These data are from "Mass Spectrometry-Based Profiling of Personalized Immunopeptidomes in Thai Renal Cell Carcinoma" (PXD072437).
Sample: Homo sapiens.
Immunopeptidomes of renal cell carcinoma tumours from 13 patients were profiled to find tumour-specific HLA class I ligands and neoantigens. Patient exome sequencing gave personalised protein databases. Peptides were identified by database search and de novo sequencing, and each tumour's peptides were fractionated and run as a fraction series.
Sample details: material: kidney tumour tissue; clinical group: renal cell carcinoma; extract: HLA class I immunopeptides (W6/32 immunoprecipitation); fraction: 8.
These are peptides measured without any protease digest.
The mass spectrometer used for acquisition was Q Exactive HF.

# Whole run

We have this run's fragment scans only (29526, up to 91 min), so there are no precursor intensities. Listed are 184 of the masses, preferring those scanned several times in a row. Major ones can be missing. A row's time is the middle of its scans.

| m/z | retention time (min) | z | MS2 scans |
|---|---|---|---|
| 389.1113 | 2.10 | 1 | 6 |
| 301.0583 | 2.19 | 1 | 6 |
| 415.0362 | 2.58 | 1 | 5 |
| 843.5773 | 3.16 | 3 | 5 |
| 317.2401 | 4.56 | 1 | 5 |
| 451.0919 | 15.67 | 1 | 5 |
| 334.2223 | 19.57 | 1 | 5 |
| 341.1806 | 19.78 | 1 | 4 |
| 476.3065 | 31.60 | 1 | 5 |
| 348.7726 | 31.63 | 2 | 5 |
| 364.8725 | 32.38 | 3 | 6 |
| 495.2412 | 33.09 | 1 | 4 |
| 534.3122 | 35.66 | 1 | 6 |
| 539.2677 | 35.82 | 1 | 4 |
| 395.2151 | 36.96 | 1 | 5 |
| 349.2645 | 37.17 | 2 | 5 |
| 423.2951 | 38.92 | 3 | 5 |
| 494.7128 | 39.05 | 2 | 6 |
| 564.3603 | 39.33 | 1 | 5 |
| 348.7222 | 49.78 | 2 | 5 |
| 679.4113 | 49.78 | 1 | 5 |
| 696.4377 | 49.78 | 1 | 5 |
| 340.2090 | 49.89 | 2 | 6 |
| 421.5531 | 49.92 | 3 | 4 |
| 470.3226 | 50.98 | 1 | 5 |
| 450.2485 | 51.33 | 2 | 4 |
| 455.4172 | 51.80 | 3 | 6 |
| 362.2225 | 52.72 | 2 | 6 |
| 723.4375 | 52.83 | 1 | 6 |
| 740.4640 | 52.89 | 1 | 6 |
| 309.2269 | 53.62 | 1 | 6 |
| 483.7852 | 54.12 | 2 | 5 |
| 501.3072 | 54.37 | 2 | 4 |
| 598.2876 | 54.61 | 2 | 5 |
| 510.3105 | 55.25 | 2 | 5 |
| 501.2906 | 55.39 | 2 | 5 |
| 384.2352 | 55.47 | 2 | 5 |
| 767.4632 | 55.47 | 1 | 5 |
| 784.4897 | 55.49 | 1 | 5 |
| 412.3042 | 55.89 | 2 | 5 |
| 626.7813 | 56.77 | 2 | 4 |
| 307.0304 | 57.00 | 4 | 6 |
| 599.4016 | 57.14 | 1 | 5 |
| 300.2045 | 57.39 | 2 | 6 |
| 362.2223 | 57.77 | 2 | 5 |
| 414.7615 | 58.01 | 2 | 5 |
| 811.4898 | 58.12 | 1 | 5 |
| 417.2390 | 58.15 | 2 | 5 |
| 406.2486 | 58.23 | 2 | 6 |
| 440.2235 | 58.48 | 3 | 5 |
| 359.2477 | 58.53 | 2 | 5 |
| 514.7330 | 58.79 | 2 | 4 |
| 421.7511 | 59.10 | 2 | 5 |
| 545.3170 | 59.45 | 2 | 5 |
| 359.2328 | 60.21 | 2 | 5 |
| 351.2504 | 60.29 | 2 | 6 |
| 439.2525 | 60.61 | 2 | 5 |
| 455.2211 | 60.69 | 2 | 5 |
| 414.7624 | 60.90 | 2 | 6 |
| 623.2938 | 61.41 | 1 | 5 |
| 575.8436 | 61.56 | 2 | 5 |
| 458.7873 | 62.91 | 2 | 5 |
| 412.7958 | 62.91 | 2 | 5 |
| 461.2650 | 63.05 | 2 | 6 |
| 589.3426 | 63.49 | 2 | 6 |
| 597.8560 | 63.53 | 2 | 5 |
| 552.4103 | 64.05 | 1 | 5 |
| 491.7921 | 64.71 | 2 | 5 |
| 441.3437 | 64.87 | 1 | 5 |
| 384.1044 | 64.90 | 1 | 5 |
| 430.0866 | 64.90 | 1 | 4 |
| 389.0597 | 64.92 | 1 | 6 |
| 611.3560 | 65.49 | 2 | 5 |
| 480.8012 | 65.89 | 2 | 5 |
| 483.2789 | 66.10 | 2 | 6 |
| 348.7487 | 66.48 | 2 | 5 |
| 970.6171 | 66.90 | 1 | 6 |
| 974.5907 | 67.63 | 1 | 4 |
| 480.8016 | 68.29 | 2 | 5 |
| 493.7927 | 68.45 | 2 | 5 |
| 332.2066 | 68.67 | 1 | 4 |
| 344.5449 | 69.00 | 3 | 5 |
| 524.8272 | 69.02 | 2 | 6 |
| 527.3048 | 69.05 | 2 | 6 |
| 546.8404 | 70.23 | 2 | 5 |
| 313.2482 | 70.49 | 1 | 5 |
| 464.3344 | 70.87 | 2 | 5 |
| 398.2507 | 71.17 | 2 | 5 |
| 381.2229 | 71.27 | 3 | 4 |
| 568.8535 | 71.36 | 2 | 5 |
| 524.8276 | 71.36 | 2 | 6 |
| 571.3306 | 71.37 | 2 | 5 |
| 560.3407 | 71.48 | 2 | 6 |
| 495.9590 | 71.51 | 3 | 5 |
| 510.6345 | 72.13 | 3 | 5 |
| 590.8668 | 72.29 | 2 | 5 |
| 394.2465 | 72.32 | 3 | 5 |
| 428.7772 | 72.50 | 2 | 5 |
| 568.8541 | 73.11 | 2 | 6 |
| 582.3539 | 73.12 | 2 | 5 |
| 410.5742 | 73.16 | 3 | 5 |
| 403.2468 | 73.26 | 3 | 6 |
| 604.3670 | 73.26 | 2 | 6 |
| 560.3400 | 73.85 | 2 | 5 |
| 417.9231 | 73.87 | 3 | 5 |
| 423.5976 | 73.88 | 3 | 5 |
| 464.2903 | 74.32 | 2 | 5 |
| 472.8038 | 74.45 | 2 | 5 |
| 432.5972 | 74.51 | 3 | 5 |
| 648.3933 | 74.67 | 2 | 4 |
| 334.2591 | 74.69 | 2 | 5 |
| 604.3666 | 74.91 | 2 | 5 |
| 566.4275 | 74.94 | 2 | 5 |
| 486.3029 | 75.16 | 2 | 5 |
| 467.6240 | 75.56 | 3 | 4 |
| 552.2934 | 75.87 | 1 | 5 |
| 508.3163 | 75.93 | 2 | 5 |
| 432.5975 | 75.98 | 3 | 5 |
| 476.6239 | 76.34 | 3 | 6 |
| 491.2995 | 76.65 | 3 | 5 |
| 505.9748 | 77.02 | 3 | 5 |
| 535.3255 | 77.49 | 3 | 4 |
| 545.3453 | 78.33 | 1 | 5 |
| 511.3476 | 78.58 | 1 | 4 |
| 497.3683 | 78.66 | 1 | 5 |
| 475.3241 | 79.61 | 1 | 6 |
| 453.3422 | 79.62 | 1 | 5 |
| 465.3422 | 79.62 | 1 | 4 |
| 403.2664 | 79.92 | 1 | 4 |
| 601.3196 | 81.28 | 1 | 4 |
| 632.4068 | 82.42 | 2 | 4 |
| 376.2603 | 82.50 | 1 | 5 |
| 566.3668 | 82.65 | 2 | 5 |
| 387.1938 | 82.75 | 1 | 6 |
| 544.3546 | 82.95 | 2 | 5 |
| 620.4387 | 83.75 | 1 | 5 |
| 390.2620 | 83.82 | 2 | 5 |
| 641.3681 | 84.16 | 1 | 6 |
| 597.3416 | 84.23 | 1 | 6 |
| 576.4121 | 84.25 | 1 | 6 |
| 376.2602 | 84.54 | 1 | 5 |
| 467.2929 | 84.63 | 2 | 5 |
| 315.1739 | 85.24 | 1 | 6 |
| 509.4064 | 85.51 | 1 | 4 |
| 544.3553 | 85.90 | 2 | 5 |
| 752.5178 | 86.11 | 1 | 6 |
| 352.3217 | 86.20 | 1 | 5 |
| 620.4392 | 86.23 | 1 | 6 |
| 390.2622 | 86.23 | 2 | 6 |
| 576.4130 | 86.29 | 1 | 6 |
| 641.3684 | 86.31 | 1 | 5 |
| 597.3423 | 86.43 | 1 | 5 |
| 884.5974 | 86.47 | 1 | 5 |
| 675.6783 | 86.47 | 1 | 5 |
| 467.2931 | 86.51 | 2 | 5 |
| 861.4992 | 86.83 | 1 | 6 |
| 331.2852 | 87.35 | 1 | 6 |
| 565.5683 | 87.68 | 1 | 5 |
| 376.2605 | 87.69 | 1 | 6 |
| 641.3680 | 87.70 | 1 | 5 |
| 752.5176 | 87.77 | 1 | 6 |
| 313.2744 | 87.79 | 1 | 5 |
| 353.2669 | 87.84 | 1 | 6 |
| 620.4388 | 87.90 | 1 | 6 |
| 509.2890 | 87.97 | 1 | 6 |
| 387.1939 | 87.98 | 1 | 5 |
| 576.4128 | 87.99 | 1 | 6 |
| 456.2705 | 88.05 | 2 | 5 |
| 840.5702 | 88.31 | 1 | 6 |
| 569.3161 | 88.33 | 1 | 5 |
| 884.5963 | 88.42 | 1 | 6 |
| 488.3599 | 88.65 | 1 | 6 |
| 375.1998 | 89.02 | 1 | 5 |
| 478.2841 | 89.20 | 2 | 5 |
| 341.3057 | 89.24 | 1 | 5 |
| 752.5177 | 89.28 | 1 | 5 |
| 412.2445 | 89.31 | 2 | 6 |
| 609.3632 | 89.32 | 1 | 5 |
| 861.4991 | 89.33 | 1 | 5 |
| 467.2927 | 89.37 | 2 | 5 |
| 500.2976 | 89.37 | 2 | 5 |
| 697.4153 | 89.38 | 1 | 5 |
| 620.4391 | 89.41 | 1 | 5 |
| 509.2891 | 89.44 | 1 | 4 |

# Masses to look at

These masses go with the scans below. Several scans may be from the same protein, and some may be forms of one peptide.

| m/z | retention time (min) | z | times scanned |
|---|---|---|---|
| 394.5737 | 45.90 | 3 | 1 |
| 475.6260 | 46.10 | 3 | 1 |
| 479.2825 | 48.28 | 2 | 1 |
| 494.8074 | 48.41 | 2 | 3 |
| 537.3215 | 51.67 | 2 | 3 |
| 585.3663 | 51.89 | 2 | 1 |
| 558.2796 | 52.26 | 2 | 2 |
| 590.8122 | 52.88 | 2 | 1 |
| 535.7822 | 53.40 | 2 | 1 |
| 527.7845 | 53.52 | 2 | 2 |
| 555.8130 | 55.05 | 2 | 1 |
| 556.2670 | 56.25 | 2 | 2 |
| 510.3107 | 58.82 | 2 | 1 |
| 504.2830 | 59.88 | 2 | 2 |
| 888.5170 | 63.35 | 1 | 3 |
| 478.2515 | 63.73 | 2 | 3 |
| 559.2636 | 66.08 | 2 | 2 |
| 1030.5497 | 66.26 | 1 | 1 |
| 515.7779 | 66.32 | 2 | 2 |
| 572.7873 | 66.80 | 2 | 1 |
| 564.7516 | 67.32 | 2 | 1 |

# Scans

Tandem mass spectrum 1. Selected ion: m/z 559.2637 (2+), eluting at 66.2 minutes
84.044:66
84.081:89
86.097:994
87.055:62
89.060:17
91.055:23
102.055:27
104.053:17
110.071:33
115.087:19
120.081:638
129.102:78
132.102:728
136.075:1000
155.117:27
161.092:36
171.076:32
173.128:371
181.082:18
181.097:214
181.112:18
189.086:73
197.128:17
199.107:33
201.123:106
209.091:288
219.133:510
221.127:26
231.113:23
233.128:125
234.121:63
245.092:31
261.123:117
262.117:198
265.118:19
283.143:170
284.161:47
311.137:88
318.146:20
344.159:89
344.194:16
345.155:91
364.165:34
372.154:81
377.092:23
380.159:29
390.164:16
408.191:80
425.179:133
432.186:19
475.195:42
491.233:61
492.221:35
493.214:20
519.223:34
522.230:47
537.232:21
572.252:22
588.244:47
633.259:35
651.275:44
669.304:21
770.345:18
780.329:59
First choice: EPYFNFTSI 99%
From: Actin-related protein 6 (ACTR6, Q9GZN1)
Peaks accounted for: y1 = 132.102; y2 = 219.133; b3 = 390.164; b4 = 537.232; b5 = 651.275; y2-H2O = 201.123; b2-H2O = 209.091; b3-H2O = 372.154; b4-H2O = 519.223; b5-H2O = 633.259; b6-H2O = 780.329; a1 = 102.055; a2 = 199.107; internal-TS-CO = 161.092; internal-TS-H2O = 171.076; internal-TS = 189.086; internal-PY-CO = 233.128; internal-FN-CO = 234.121; internal-PY = 261.123; internal-FN = 262.117; internal-YF-CO = 283.143; internal-YF = 311.137; internal-PYF = 408.191; internal-YFN = 425.179; internal-PYFN = 522.230; internal-YFNF = 572.252; internal-PYFNF = 669.304; internal-PYFNFT = 770.345; immonium E-H2O = 84.044; immonium L/I = 86.097; immonium N = 87.055; immonium F = 120.081; immonium Y = 136.075

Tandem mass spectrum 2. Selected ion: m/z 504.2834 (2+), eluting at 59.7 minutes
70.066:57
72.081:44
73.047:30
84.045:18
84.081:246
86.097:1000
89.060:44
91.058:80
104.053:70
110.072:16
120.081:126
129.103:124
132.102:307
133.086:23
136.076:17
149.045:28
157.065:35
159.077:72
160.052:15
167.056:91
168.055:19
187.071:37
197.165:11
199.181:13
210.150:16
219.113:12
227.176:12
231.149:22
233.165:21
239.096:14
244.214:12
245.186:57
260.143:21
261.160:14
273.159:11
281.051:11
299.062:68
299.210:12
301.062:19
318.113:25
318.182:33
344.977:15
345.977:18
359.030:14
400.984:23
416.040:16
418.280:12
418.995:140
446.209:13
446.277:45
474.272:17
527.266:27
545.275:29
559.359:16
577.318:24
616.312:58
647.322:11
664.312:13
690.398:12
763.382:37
First choice: DAMKVAFLI 99%
From: Protein LDOC1 (LDOC1, O95751)
Peaks accounted for: y1 = 132.102; y2 = 245.186; b2 = 187.071; b3 = 318.113; b4 = 446.209; b5 = 545.275; b6 = 616.312; b7 = 763.382; y2-H2O = 227.176; b5-H2O = 527.266; a2 = 159.077; internal-AF = 219.113; internal-FL-CO = 233.165; internal-MK = 260.143; internal-FL = 261.160; internal-KVA = 299.210; internal-VAF = 318.182; internal-KVAF = 446.277; immonium V = 72.081; immonium K-NH3 = 84.081; immonium L/I = 86.097; immonium M = 104.053; immonium F = 120.081

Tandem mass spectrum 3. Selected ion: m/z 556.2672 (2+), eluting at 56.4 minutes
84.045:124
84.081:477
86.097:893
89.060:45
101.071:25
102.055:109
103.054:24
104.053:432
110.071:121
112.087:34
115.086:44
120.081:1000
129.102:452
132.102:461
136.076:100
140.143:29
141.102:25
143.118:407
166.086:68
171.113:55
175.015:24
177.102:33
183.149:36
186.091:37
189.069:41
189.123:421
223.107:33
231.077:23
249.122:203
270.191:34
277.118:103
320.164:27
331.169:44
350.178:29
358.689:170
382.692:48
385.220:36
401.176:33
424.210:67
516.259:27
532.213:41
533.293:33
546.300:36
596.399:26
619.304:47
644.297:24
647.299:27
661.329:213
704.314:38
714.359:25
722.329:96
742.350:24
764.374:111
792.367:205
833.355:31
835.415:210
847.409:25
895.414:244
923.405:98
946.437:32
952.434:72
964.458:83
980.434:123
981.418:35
First choice: FEIRDMMGL 99%
From: GTPase-activating protein and VPS9 domain-containing protein 1 (GAPVD1, Q14C86)
Peaks accounted for: y1 = 132.102; y2 = 189.123; y3 = 320.164; y6 = 722.329; y7 = 835.415; y8 = 964.458; b2 = 277.118; b4 = 546.300; b5 = 661.329; b5^2+ = 331.169; b6 = 792.367; b7 = 923.405; b8 = 980.434; y2-H2O = 171.113; y6-H2O = 704.314; b5-NH3 = 644.297; a2 = 249.122; a6 = 764.374; a7 = 895.414; a8 = 952.434; internal-MG = 189.069; internal-IR = 270.191; internal-IRD = 385.220; internal-IRDM = 516.259; immonium E-H2O = 84.045; immonium L/I = 86.097; immonium E = 102.055; immonium M = 104.053; immonium R-NH3 = 112.087; immonium F = 120.081

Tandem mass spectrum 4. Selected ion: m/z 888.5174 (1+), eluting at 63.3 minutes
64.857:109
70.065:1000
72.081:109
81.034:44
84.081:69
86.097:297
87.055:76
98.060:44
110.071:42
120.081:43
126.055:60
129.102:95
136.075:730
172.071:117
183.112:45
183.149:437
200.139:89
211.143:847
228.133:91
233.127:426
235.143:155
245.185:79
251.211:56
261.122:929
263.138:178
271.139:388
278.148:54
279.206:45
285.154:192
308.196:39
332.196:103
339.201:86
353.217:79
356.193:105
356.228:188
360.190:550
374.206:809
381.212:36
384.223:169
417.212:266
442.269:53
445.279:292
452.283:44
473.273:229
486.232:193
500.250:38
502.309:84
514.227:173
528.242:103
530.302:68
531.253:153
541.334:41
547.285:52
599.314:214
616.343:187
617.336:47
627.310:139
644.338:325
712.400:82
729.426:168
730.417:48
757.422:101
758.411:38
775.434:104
First choice: LPYVGNLI 99%
From: E3 ubiquitin-protein ligase UBR4 (UBR4, Q5T4S7)
Peaks accounted for: y2 = 245.185; y7 = 775.434; b2 = 211.143; b3 = 374.206; b4 = 473.273; b6 = 644.338; b7 = 757.422; y7-NH3 = 758.411; b6-NH3 = 627.310; a2 = 183.149; a4 = 445.279; a6 = 616.343; a7 = 729.426; internal-GN = 172.071; internal-NL-CO = 200.139; internal-NL = 228.133; internal-PY-CO = 233.127; internal-YV-CO = 235.143; internal-PY = 261.122; internal-YV = 263.138; internal-VGN = 271.139; internal-GNL = 285.154; internal-PYV = 360.190; internal-VGNL = 384.223; internal-PYVG = 417.212; internal-PYVGN = 531.253; immonium P = 70.065; immonium V = 72.081; immonium L/I = 86.097; immonium N = 87.055; immonium Y = 136.075

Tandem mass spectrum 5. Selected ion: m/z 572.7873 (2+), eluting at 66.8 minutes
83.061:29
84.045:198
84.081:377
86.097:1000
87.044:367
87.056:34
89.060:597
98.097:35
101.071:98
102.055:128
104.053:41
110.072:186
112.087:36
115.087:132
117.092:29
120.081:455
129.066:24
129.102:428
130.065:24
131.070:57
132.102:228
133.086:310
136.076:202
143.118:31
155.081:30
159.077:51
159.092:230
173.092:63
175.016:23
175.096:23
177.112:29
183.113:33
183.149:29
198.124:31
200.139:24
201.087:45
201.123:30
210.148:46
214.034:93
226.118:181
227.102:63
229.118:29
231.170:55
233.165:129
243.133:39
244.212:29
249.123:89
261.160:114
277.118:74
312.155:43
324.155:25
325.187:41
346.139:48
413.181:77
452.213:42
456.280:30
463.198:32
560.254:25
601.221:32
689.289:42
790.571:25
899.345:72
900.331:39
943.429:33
First choice: FEWPEPQVL 99%
From: NAD(+) hydrolase SARM1 (SARM1, Q6SZW1)
Peaks accounted for: y1 = 132.102; y2 = 231.170; y4 = 456.280; b2 = 277.118; b3 = 463.198; b4 = 560.254; b5 = 689.289; a2 = 249.123; internal-PEP = 324.155; internal-PQV = 325.187; internal-EWP = 413.181; internal-PEPQ = 452.213; immonium E-H2O = 84.045; immonium L/I = 86.097; immonium Q = 101.071; immonium E = 102.055; immonium F = 120.081; immonium W = 159.092

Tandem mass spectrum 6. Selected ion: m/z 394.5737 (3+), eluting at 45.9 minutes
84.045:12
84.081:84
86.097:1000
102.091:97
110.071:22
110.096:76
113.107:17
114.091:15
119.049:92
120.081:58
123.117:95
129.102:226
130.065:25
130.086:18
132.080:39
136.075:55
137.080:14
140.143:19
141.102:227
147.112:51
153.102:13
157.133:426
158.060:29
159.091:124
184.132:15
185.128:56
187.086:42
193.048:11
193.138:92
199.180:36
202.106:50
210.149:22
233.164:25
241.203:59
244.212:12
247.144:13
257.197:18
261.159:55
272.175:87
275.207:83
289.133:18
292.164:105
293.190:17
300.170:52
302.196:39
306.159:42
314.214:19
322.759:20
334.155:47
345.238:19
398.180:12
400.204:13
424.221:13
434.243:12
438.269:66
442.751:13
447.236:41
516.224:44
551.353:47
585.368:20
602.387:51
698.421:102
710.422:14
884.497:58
First choice: AIIWFLYKK 99%
From: CD302 antigen (CD302, Q8IX05)
Peaks accounted for: y1 = 147.112; y2 = 275.207; y3 = 438.269; y4 = 551.353; y5 = 698.421; y6 = 884.497; y6^2+ = 442.751; b2 = 185.128; y1-H2O = 129.102; y1-NH3 = 130.086; y2-H2O = 257.197; y6-NH3^2+ = 434.243; a2 = 157.133; internal-FL-CO = 233.164; internal-FL = 261.159; internal-IW-CO = 272.175; internal-YK = 292.164; internal-IW = 300.170; internal-WF-CO = 306.159; internal-WF = 334.155; internal-FLY = 424.221; internal-IWF = 447.236; immonium K-NH3 = 84.081; immonium L/I = 86.097; immonium F = 120.081; immonium Y = 136.075; immonium W = 159.091; immonium Y isotope = 137.080

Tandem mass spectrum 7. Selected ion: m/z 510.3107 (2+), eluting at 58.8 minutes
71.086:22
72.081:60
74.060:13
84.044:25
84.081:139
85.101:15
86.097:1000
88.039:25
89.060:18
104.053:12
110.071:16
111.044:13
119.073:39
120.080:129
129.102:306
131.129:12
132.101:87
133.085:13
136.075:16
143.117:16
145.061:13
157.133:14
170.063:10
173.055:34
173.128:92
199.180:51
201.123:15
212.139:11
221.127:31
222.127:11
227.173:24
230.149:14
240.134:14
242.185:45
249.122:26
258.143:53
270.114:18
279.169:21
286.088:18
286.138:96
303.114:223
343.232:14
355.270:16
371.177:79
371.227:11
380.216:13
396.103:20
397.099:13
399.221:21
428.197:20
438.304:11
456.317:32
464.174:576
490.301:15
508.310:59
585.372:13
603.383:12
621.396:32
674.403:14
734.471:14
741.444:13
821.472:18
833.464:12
First choice: DGILIKTFI 99%
From: WD repeat-containing protein 75 (WDR75, Q8IWA0)
Peaks accounted for: y1 = 132.101; y2 = 279.169; y3 = 380.216; y4 = 508.310; y5 = 621.396; y6 = 734.471; b2 = 173.055; b3 = 286.138; b4 = 399.221; b7 = 741.444; b7^2+ = 371.227; y4-H2O = 490.301; y5-H2O = 603.383; a1 = 88.039; a2 = 145.061; a3 = 258.143; internal-IL-CO = 199.180; internal-KT-H2O = 212.139; internal-TF-CO = 221.127; internal-IL = 227.173; internal-KT = 230.149; internal-IK = 242.185; internal-TF = 249.122; internal-IKT = 343.232; internal-LIK = 355.270; internal-LIKT = 456.317; immonium T = 74.060; immonium K-NH3 = 84.081; immonium L/I = 86.097; immonium F = 120.080

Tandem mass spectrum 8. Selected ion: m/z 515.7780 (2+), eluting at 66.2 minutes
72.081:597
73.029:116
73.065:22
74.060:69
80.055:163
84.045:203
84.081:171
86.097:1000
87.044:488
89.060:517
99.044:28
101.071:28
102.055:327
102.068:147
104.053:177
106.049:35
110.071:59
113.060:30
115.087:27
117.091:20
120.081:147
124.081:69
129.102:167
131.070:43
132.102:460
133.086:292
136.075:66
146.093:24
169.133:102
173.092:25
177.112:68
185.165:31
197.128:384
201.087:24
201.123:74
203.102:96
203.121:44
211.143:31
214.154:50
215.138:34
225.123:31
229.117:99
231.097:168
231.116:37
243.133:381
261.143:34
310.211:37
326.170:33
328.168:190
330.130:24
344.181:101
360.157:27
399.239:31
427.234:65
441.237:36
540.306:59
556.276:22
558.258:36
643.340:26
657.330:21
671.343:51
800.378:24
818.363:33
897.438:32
First choice: TELPVMVEL 99%
From: Glutamine--fructose-6-phosphate aminotransferase [isomerizing] 1 (GFPT1, Q06210) (or a close relative)
Peaks accounted for: y1 = 132.102; y2 = 261.143; b2 = 231.097; b3 = 344.181; b4 = 441.237; b5 = 540.306; b6 = 671.343; y2-H2O = 243.133; b3-H2O = 326.170; a1 = 74.060; a2 = 203.102; internal-PV-CO = 169.133; internal-PV = 197.128; internal-VE-CO = 201.123; internal-VM-CO = 203.121; internal-LP = 211.143; internal-VE = 229.117; internal-VM = 231.116; internal-LPV = 310.211; internal-PVM = 328.168; internal-MVE = 360.157; internal-PVMV = 427.234; internal-PVMVE = 556.276; immonium V = 72.081; immonium E-H2O = 84.045; immonium L/I = 86.097; immonium E = 102.055; immonium M = 104.053

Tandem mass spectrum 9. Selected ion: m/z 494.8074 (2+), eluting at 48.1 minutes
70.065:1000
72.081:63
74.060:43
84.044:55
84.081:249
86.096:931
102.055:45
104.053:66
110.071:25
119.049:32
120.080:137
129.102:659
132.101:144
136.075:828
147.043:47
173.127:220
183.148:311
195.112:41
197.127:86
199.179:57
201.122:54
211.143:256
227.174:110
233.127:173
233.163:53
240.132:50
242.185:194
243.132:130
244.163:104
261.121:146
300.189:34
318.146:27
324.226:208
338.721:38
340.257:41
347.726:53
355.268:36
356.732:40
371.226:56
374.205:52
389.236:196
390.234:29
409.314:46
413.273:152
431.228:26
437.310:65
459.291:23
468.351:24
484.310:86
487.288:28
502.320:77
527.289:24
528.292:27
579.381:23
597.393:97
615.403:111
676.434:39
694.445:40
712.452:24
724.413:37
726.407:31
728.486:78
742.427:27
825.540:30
First choice: YPLLLKEI 35%; YPLLLKEL 30%; YPLILKEL 30%
Mass alone cannot separate the I and L versions.
From: Neuroepithelial cell-transforming gene 1 protein (NET1, Q7Z628) (or a close relative)
Peaks accounted for (best match): y1 = 132.101; y3 = 389.236; y4 = 502.320; y5 = 615.403; y6 = 728.486; y7 = 825.540; y7^2+ = 413.273; b2 = 261.121; b3 = 374.205; b4 = 487.288; y2-H2O = 243.132; y3-H2O = 371.226; y4-H2O = 484.310; y5-H2O = 597.393; a2 = 233.127; a4 = 459.291; internal-PL-CO = 183.148; internal-LL-CO = 199.179; internal-PL = 211.143; internal-LL = 227.174; internal-LK = 242.185; internal-PLL = 324.226; internal-LLL = 340.257; internal-LLK = 355.268; internal-PLLL = 437.310; internal-LLLK = 468.351; internal-PLLLKE = 694.445; immonium P = 70.065; immonium E-H2O = 84.044; immonium K-NH3 = 84.081; immonium L/I = 86.096; immonium E = 102.055; immonium Y = 136.075

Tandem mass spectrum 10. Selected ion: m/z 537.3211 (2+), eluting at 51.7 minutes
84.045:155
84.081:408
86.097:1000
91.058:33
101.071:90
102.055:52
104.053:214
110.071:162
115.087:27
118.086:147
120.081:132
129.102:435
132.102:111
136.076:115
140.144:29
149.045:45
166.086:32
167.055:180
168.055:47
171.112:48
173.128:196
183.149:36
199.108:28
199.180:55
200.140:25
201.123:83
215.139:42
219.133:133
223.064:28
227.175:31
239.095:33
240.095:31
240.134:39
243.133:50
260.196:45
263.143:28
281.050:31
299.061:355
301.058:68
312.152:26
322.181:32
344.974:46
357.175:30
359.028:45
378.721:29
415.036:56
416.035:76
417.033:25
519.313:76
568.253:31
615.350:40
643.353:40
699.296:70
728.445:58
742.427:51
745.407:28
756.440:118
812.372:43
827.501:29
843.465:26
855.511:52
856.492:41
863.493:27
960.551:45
First choice: LPFRLEVTV 95%
From: Protein NYNRIN (NYNRIN, Q9P2P1)
Peaks accounted for: y1 = 118.086; y2 = 219.133; y7 = 863.493; y8 = 960.551; b6 = 756.440; b6^2+ = 378.721; b7 = 855.511; y2-H2O = 201.123; a2 = 183.149; a6 = 728.445; internal-PFRLE = 643.353; internal-PFRLEV = 742.427; immonium E-H2O = 84.045; immonium L/I = 86.097; immonium E = 102.055; immonium F = 120.081

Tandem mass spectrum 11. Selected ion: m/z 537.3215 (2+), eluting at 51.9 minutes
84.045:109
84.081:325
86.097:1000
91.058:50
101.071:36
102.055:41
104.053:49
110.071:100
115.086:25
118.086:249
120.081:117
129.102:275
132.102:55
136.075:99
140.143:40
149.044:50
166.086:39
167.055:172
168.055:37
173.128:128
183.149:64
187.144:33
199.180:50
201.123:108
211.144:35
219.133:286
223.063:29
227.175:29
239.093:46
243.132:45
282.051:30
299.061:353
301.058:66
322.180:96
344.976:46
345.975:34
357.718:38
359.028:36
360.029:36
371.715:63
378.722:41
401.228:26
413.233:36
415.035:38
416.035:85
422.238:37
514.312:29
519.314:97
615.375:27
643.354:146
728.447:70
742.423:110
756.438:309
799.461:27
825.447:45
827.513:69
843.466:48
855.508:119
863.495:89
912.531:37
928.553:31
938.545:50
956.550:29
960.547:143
The same precursor as scan 10 and at about the same time. Recurring here: scan 10's b6, b6^2+, b7, y1, y2, y7 and y8.
First choice: LPFRLEVTV 95%
From: Protein NYNRIN (NYNRIN, Q9P2P1)
Peaks accounted for: y1 = 118.086; y2 = 219.133; y7 = 863.495; y8 = 960.547; b2 = 211.144; b4 = 514.312; b6 = 756.438; b6^2+ = 378.722; b7 = 855.508; b8 = 956.550; y2-H2O = 201.123; b8-H2O = 938.545; a2 = 183.149; a6 = 728.447; a7 = 827.513; a8 = 928.553; internal-LE = 243.132; internal-PFR = 401.228; internal-PFRLE = 643.354; internal-PFRLEV = 742.423; immonium E-H2O = 84.045; immonium L/I = 86.097; immonium E = 102.055; immonium F = 120.081

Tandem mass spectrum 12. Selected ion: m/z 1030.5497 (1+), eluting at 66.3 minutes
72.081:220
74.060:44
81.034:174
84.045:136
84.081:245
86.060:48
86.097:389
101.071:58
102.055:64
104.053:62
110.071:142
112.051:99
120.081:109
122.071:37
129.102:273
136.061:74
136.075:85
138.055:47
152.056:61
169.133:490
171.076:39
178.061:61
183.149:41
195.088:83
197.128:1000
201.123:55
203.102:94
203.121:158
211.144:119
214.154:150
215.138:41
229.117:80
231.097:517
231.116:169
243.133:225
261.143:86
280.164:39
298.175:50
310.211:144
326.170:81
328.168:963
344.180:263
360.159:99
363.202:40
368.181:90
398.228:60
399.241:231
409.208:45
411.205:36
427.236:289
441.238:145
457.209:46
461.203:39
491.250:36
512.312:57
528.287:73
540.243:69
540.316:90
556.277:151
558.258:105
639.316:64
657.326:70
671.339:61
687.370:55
Same neutral mass as scan 8, at another charge and at about the same time. The peaks in common include that scan's b2, b3, b6 and y2.
First choice: TELPVMVEL 99%
From: Glutamine--fructose-6-phosphate aminotransferase [isomerizing] 1 (GFPT1, Q06210) (or a close relative)
Peaks accounted for: y2 = 261.143; y4 = 491.250; y6 = 687.370; b2 = 231.097; b3 = 344.180; b6 = 671.339; y2-H2O = 243.133; a1 = 74.060; a2 = 203.102; internal-LPV = 310.211; internal-PVM = 328.168; internal-MVE = 360.159; internal-PVMV = 427.236; internal-PVMVE = 556.277; immonium V = 72.081; immonium E-H2O = 84.045; immonium L/I = 86.097; immonium E = 102.055; immonium M = 104.053

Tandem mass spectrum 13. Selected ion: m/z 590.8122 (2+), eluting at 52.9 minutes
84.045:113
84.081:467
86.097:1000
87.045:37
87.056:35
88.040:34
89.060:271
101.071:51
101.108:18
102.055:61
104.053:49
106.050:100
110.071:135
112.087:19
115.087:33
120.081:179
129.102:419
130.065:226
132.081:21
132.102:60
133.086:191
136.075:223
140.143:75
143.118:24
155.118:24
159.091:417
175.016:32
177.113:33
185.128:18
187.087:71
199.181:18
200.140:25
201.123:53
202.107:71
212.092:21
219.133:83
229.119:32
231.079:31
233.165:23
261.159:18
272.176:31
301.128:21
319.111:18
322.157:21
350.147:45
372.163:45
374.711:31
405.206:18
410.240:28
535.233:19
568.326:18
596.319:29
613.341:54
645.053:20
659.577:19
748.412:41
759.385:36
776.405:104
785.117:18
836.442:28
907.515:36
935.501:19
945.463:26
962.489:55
First choice: KLANWYWLS 99%
From: Fibroleukin (FGL2, Q14314)
Peaks accounted for: y1 = 106.050; y2 = 219.133; y3 = 405.206; b5 = 613.341; b6 = 776.405; b7 = 962.489; y1-H2O = 88.040; y2-H2O = 201.123; b4-NH3 = 410.240; b5-NH3 = 596.319; b6-NH3 = 759.385; b7-NH3 = 945.463; a1 = 101.108; a6 = 748.412; internal-LA = 185.128; internal-NW = 301.128; internal-WY = 350.147; internal-ANW = 372.163; immonium K-NH3 = 84.081; immonium L/I = 86.097; immonium N = 87.056; immonium Y = 136.075; immonium W = 159.091

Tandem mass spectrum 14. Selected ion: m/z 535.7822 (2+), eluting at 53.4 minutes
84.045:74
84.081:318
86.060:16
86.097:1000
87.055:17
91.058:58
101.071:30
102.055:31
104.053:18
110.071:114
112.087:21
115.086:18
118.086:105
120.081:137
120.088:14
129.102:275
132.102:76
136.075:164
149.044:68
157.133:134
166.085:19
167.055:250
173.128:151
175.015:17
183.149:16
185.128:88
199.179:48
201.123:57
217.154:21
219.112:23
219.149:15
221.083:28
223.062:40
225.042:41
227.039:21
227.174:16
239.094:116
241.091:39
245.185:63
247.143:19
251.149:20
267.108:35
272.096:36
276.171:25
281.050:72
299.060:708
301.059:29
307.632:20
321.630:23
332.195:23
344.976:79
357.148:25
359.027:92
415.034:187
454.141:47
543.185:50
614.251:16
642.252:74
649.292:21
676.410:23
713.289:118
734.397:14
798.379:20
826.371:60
First choice: HEEM(ox)VALLL 99%
From: Ankyrin repeat and KH domain-containing protein 1 (ANKHD1, Q8IWZ3) (or a close relative)
Peaks accounted for: y1 = 132.102; y2 = 245.185; b2 = 267.108; b4 = 543.185; b4^2+ = 272.096; b5 = 642.252; b5^2+ = 321.630; b6 = 713.289; b6^2+ = 357.148; b7 = 826.371; y2-H2O = 227.174; b6-CH4SO = 649.292; a7 = 798.379; immonium E-H2O = 84.045; immonium L/I = 86.097; immonium E = 102.055; immonium M = 104.053; immonium H = 110.071

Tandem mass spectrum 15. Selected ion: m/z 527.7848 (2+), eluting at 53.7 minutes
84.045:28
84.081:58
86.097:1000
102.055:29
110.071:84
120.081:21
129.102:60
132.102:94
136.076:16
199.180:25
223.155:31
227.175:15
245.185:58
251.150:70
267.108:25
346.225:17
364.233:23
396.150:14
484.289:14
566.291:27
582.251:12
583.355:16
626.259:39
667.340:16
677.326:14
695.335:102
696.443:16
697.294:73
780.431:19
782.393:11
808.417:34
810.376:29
Compared with scan 14, this peptide measures about 15.99 Da lighter. Recurring here: scan 14's b2, y1 and y2. Shifted by that mass: scan 14's b5 to 626.259, b6 to 697.294, b7 to 810.376.
First choice: HEEMVALLL 99%
From: Ankyrin repeat and KH domain-containing protein 1 (ANKHD1, Q8IWZ3) (or a close relative)
Peaks accounted for: y1 = 132.102; y2 = 245.185; b2 = 267.108; b3 = 396.150; b5 = 626.259; b6 = 697.294; b7 = 810.376; y2-H2O = 227.175; immonium E-H2O = 84.045; immonium L/I = 86.097; immonium E = 102.055; immonium H = 110.071

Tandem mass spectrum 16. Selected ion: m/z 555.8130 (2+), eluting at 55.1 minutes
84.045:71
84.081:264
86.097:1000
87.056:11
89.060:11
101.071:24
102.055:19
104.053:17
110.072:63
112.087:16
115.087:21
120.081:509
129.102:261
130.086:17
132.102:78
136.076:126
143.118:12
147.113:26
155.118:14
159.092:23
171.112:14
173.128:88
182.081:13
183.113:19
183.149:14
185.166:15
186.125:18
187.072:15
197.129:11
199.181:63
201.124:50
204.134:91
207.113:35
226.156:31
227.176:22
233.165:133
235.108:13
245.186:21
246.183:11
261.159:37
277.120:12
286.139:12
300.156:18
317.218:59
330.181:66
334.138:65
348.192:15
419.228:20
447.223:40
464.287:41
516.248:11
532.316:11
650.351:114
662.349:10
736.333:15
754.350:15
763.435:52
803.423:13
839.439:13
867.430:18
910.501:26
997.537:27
First choice: LSFIGEFIGK 99%
From: Rho GTPase-activating protein 5 (ARHGAP5, Q13017)
Peaks accounted for: y1 = 147.113; y2 = 204.134; y3 = 317.218; y4 = 464.287; y6 = 650.351; y7 = 763.435; y8 = 910.501; y9 = 997.537; b2 = 201.124; b3 = 348.192; y1-H2O = 129.102; y1-NH3 = 130.086; y2-H2O = 186.125; b2-H2O = 183.113; b3-H2O = 330.181; a2 = 173.128; internal-IG-CO = 143.118; internal-IG = 171.112; internal-GE = 187.072; internal-SF-CO = 207.113; internal-FI-CO = 233.165; internal-SF = 235.108; internal-FI = 261.159; internal-EF = 277.120; internal-IGE = 300.156; internal-GEF = 334.138; internal-FIGE = 447.223; immonium E-H2O = 84.045; immonium K-NH3 = 84.081; immonium L/I = 86.097; immonium E = 102.055; immonium F = 120.081

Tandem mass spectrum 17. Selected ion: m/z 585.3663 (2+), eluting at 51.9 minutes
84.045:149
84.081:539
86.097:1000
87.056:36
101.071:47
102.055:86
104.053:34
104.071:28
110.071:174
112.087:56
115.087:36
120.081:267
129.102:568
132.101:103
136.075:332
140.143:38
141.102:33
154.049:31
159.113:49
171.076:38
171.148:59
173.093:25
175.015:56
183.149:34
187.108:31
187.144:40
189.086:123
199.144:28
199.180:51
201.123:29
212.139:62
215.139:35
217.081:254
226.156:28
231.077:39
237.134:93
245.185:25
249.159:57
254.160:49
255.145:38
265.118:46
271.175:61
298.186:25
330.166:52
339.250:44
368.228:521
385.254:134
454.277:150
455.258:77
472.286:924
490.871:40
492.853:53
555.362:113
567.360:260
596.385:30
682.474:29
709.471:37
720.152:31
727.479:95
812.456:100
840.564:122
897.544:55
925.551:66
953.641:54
First choice: SEIIVRNLLL 99%
From: Rabankyrin-5 (ANKFY1, Q9P2R3)
Peaks accounted for: y1 = 132.101; y2 = 245.185; y6 = 727.479; y7 = 840.564; y8 = 953.641; b2 = 217.081; b3 = 330.166; b7 = 812.456; b8 = 925.551; a2 = 189.086; a8 = 897.544; immonium E-H2O = 84.045; immonium L/I = 86.097; immonium N = 87.056; immonium E = 102.055; immonium R-NH3 = 112.087

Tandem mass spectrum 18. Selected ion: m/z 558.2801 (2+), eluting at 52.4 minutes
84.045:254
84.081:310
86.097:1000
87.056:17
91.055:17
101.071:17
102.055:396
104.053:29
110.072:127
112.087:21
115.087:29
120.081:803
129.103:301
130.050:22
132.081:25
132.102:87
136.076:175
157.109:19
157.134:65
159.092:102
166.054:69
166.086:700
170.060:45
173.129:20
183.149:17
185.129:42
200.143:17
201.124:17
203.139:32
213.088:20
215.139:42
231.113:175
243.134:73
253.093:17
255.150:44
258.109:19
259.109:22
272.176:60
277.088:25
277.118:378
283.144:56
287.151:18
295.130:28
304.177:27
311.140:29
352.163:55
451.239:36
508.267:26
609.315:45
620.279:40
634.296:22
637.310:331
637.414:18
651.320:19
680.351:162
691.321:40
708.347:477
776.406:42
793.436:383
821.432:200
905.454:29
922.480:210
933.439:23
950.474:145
First choice: RFFGEALEF 99%
From: Zinc finger protein 592 (ZNF592, Q92610)
Peaks accounted for: y1 = 166.086; y2 = 295.130; b2 = 304.177; b4 = 508.267; b5 = 637.310; b6 = 708.347; b7 = 821.432; b8 = 950.474; y2-H2O = 277.118; b2-NH3 = 287.151; b5-NH3 = 620.279; b6-NH3 = 691.321; b8-NH3 = 933.439; a5 = 609.315; a6 = 680.351; a7 = 793.436; a8 = 922.480; internal-AL-CO = 157.134; internal-AL = 185.129; internal-LE-CO = 215.139; internal-LE = 243.134; internal-GEA = 258.109; internal-FFG = 352.163; immonium E-H2O = 84.045; immonium L/I = 86.097; immonium E = 102.055; immonium R-NH3 = 112.087; immonium F = 120.081

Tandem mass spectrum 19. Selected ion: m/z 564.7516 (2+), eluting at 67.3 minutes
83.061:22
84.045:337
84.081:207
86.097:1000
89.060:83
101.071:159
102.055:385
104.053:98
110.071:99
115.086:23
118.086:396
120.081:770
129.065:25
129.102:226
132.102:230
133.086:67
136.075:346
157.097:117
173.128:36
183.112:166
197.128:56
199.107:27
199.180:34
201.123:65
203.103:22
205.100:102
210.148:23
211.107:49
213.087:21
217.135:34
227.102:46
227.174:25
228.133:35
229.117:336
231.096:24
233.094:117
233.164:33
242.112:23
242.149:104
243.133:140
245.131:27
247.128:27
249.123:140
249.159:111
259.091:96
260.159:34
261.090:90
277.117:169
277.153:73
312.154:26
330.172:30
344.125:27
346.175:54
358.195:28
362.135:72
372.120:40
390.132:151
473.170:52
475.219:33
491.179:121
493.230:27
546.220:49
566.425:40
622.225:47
First choice: TMEEMIFEV 99%
From: Protein phosphatase EYA3 (EYA3, Q99504)
Peaks accounted for: y1 = 118.086; y2 = 247.128; b2 = 233.094; b3 = 362.135; b4 = 491.179; b5 = 622.225; y2-H2O = 229.117; b3-H2O = 344.125; b4-H2O = 473.170; a2 = 205.100; internal-MI-CO = 217.135; internal-EE-CO = 231.096; internal-MI = 245.131; internal-FE-CO = 249.123; internal-EE = 259.091; internal-ME = 261.090; internal-FE = 277.117; internal-MEE-H2O = 372.120; internal-MEE = 390.132; immonium E-H2O = 84.045; immonium L/I = 86.097; immonium E = 102.055; immonium M = 104.053; immonium F = 120.081

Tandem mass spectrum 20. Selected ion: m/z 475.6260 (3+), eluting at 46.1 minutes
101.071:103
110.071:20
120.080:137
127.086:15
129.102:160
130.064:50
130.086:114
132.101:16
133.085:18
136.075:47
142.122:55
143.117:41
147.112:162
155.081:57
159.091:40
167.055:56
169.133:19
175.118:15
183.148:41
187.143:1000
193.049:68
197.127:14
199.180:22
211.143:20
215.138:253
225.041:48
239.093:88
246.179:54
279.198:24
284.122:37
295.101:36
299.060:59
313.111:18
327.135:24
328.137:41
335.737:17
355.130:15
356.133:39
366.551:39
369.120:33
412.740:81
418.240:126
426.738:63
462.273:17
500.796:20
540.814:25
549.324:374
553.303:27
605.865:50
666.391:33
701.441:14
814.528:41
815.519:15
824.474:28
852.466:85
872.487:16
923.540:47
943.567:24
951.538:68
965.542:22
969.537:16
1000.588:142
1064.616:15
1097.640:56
First choice: TILPGEIRIWVK 99%
From: Zinc finger protein 483 (ZNF483, Q8TF39)
Peaks accounted for: y1 = 147.112; y2 = 246.179; y5 = 701.441; y6 = 814.528; y7 = 943.567; y8 = 1000.588; y8^2+ = 500.796; y9 = 1097.640; y9^2+ = 549.324; y9^3+ = 366.551; y10^2+ = 605.865; b2 = 215.138; y1-H2O = 129.102; y1-NH3 = 130.086; y9-NH3^2+ = 540.814; b2-H2O = 197.127; a2 = 187.143; internal-PG-CO = 127.086; internal-PG = 155.081; internal-LP-CO = 183.148; internal-LP = 211.143; internal-PGE = 284.122; internal-PGEIR = 553.303; internal-PGEIRI = 666.391; immonium W = 159.091

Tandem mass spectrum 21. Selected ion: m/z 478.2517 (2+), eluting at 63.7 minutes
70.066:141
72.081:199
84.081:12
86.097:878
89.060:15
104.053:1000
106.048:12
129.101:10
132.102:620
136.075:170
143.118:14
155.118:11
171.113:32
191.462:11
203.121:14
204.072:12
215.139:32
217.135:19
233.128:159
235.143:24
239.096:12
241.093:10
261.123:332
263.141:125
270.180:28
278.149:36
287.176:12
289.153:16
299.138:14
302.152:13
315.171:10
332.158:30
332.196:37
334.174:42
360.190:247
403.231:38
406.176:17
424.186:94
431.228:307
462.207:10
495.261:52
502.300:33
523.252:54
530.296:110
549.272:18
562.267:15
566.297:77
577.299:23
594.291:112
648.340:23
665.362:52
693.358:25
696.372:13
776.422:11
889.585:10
First choice: YPYVAVML 99%
From: COMM domain-containing protein 6 (COMMD6, Q7Z4G1)
Peaks accounted for: y1 = 132.102; y2 = 263.141; b2 = 261.123; b3 = 424.186; b4 = 523.252; b5 = 594.291; b6 = 693.358; b3-H2O = 406.176; a2 = 233.128; a4 = 495.261; a5 = 566.297; a6 = 665.362; internal-VA-CO = 143.118; internal-VA = 171.113; internal-VAV = 270.180; internal-AVM = 302.152; internal-YVA = 334.174; internal-PYV = 360.190; internal-PYVA = 431.228; internal-PYVAV = 530.296; immonium P = 70.066; immonium V = 72.081; immonium L/I = 86.097; immonium M = 104.053; immonium Y = 136.075

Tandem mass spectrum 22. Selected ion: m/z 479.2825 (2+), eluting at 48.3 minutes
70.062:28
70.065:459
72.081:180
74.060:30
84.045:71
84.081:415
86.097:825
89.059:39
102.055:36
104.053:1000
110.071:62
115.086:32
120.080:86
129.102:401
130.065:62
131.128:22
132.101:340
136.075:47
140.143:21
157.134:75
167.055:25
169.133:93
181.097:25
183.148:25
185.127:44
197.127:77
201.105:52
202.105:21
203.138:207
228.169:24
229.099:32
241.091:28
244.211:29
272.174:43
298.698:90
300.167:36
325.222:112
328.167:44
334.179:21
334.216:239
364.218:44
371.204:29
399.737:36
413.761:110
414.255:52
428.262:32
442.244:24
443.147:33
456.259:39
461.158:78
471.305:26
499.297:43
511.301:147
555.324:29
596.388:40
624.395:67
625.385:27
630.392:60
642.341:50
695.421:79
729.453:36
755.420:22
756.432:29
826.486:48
First choice: MPVKWIAI 99%
From: Tyrosine-protein kinase Mer (MERTK, Q12866) (or a close relative)
Peaks accounted for: y1 = 132.101; y2 = 203.138; y5 = 630.392; y6 = 729.453; y7^2+ = 413.761; b2 = 229.099; b3 = 328.167; b4 = 456.259; b5 = 642.341; b6 = 755.420; y2-H2O = 185.127; a2 = 201.105; a3 = 300.167; internal-PV-CO = 169.133; internal-PV = 197.127; internal-VK = 228.169; internal-PVK = 325.222; internal-WIA = 371.204; internal-KWI = 428.262; internal-KWIA = 499.297; internal-PVKW = 511.301; internal-PVKWIA = 695.421; immonium P = 70.065; immonium V = 72.081; immonium K-NH3 = 84.081; immonium L/I = 86.097; immonium M = 104.053

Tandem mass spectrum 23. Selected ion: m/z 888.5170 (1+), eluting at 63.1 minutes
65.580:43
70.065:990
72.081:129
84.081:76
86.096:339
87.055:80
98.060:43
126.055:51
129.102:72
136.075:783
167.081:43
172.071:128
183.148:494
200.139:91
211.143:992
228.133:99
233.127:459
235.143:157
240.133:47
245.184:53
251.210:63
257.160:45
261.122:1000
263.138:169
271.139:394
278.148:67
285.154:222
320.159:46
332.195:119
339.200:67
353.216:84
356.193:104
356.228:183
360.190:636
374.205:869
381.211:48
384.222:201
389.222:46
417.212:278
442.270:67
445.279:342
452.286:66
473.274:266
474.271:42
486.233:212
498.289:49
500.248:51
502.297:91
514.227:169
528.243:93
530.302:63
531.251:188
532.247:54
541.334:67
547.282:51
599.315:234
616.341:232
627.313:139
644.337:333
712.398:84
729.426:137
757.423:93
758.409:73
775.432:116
Same precursor as scan 4 and at about the same time. Recurring here: that scan's b2, b3, b4, b6, b7, y2 and y7.
First choice: LPYVGNLI 99%
From: E3 ubiquitin-protein ligase UBR4 (UBR4, Q5T4S7)
Peaks accounted for: y2 = 245.184; y7 = 775.432; b2 = 211.143; b3 = 374.205; b4 = 473.274; b6 = 644.337; b7 = 757.423; y5-NH3 = 498.289; y7-NH3 = 758.409; b6-NH3 = 627.313; a2 = 183.148; a4 = 445.279; a6 = 616.341; a7 = 729.426; internal-GN = 172.071; internal-NL-CO = 200.139; internal-NL = 228.133; internal-PY-CO = 233.127; internal-YV-CO = 235.143; internal-PY = 261.122; internal-YV = 263.138; internal-VGN = 271.139; internal-GNL = 285.154; internal-YVG = 320.159; internal-PYV = 360.190; internal-VGNL = 384.222; internal-PYVG = 417.212; internal-PYVGN = 531.251; immonium P = 70.065; immonium V = 72.081; immonium L/I = 86.096; immonium N = 87.055; immonium Y = 136.075

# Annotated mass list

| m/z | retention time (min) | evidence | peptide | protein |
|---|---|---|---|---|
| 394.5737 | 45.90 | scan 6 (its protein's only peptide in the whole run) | AIIWFLYKK | CD302 (rests on one peptide) |
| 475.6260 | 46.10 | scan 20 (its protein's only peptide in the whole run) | TILPGEIRIWVK | ZNF483 (rests on one peptide) |
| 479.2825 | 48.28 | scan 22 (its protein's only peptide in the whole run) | MPVKWIAI | MERTK (or a close relative) (rests on one peptide) |
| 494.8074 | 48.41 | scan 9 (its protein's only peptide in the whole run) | YPLLLKEI (I or L uncertain) | NET1 (or a close relative) (rests on one peptide) |
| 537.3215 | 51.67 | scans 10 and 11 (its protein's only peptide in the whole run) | LPFRLEVTV | NYNRIN (rests on one peptide) |
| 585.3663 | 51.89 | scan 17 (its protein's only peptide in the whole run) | SEIIVRNLLL | ANKFY1 (rests on one peptide) |
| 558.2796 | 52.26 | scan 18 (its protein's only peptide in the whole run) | RFFGEALEF | ZNF592 (rests on one peptide) |
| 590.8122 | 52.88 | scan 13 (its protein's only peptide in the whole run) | KLANWYWLS | FGL2 (rests on one peptide) |
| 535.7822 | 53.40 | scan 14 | HEEM(ox)VALLL | ANKHD1 (or a close relative) |
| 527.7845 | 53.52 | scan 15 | HEEMVALLL | ANKHD1 (or a close relative) |
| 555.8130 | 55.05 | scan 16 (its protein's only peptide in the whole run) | LSFIGEFIGK | ARHGAP5 (rests on one peptide) |
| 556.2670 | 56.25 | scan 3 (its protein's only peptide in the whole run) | FEIRDMMGL | GAPVD1 (rests on one peptide) |
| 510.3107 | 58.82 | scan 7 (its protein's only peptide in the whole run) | DGILIKTFI | WDR75 (rests on one peptide) |
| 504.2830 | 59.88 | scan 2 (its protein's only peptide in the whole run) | DAMKVAFLI | LDOC1 (rests on one peptide) |
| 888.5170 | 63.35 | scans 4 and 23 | LPYVGNLI | UBR4 |
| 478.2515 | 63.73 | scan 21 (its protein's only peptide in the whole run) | YPYVAVML | COMMD6 (rests on one peptide) |
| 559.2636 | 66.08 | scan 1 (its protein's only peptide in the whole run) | EPYFNFTSI | ACTR6 (rests on one peptide) |
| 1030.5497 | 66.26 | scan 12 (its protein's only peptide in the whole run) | TELPVMVEL | GFPT1 (or a close relative) (rests on one peptide) |
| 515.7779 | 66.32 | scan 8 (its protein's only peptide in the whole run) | TELPVMVEL | GFPT1 (or a close relative) (rests on one peptide) |
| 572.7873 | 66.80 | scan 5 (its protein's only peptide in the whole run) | FEWPEPQVL | SARM1 (rests on one peptide) |
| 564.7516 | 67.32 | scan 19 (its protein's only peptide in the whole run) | TMEEMIFEV | EYA3 (rests on one peptide) |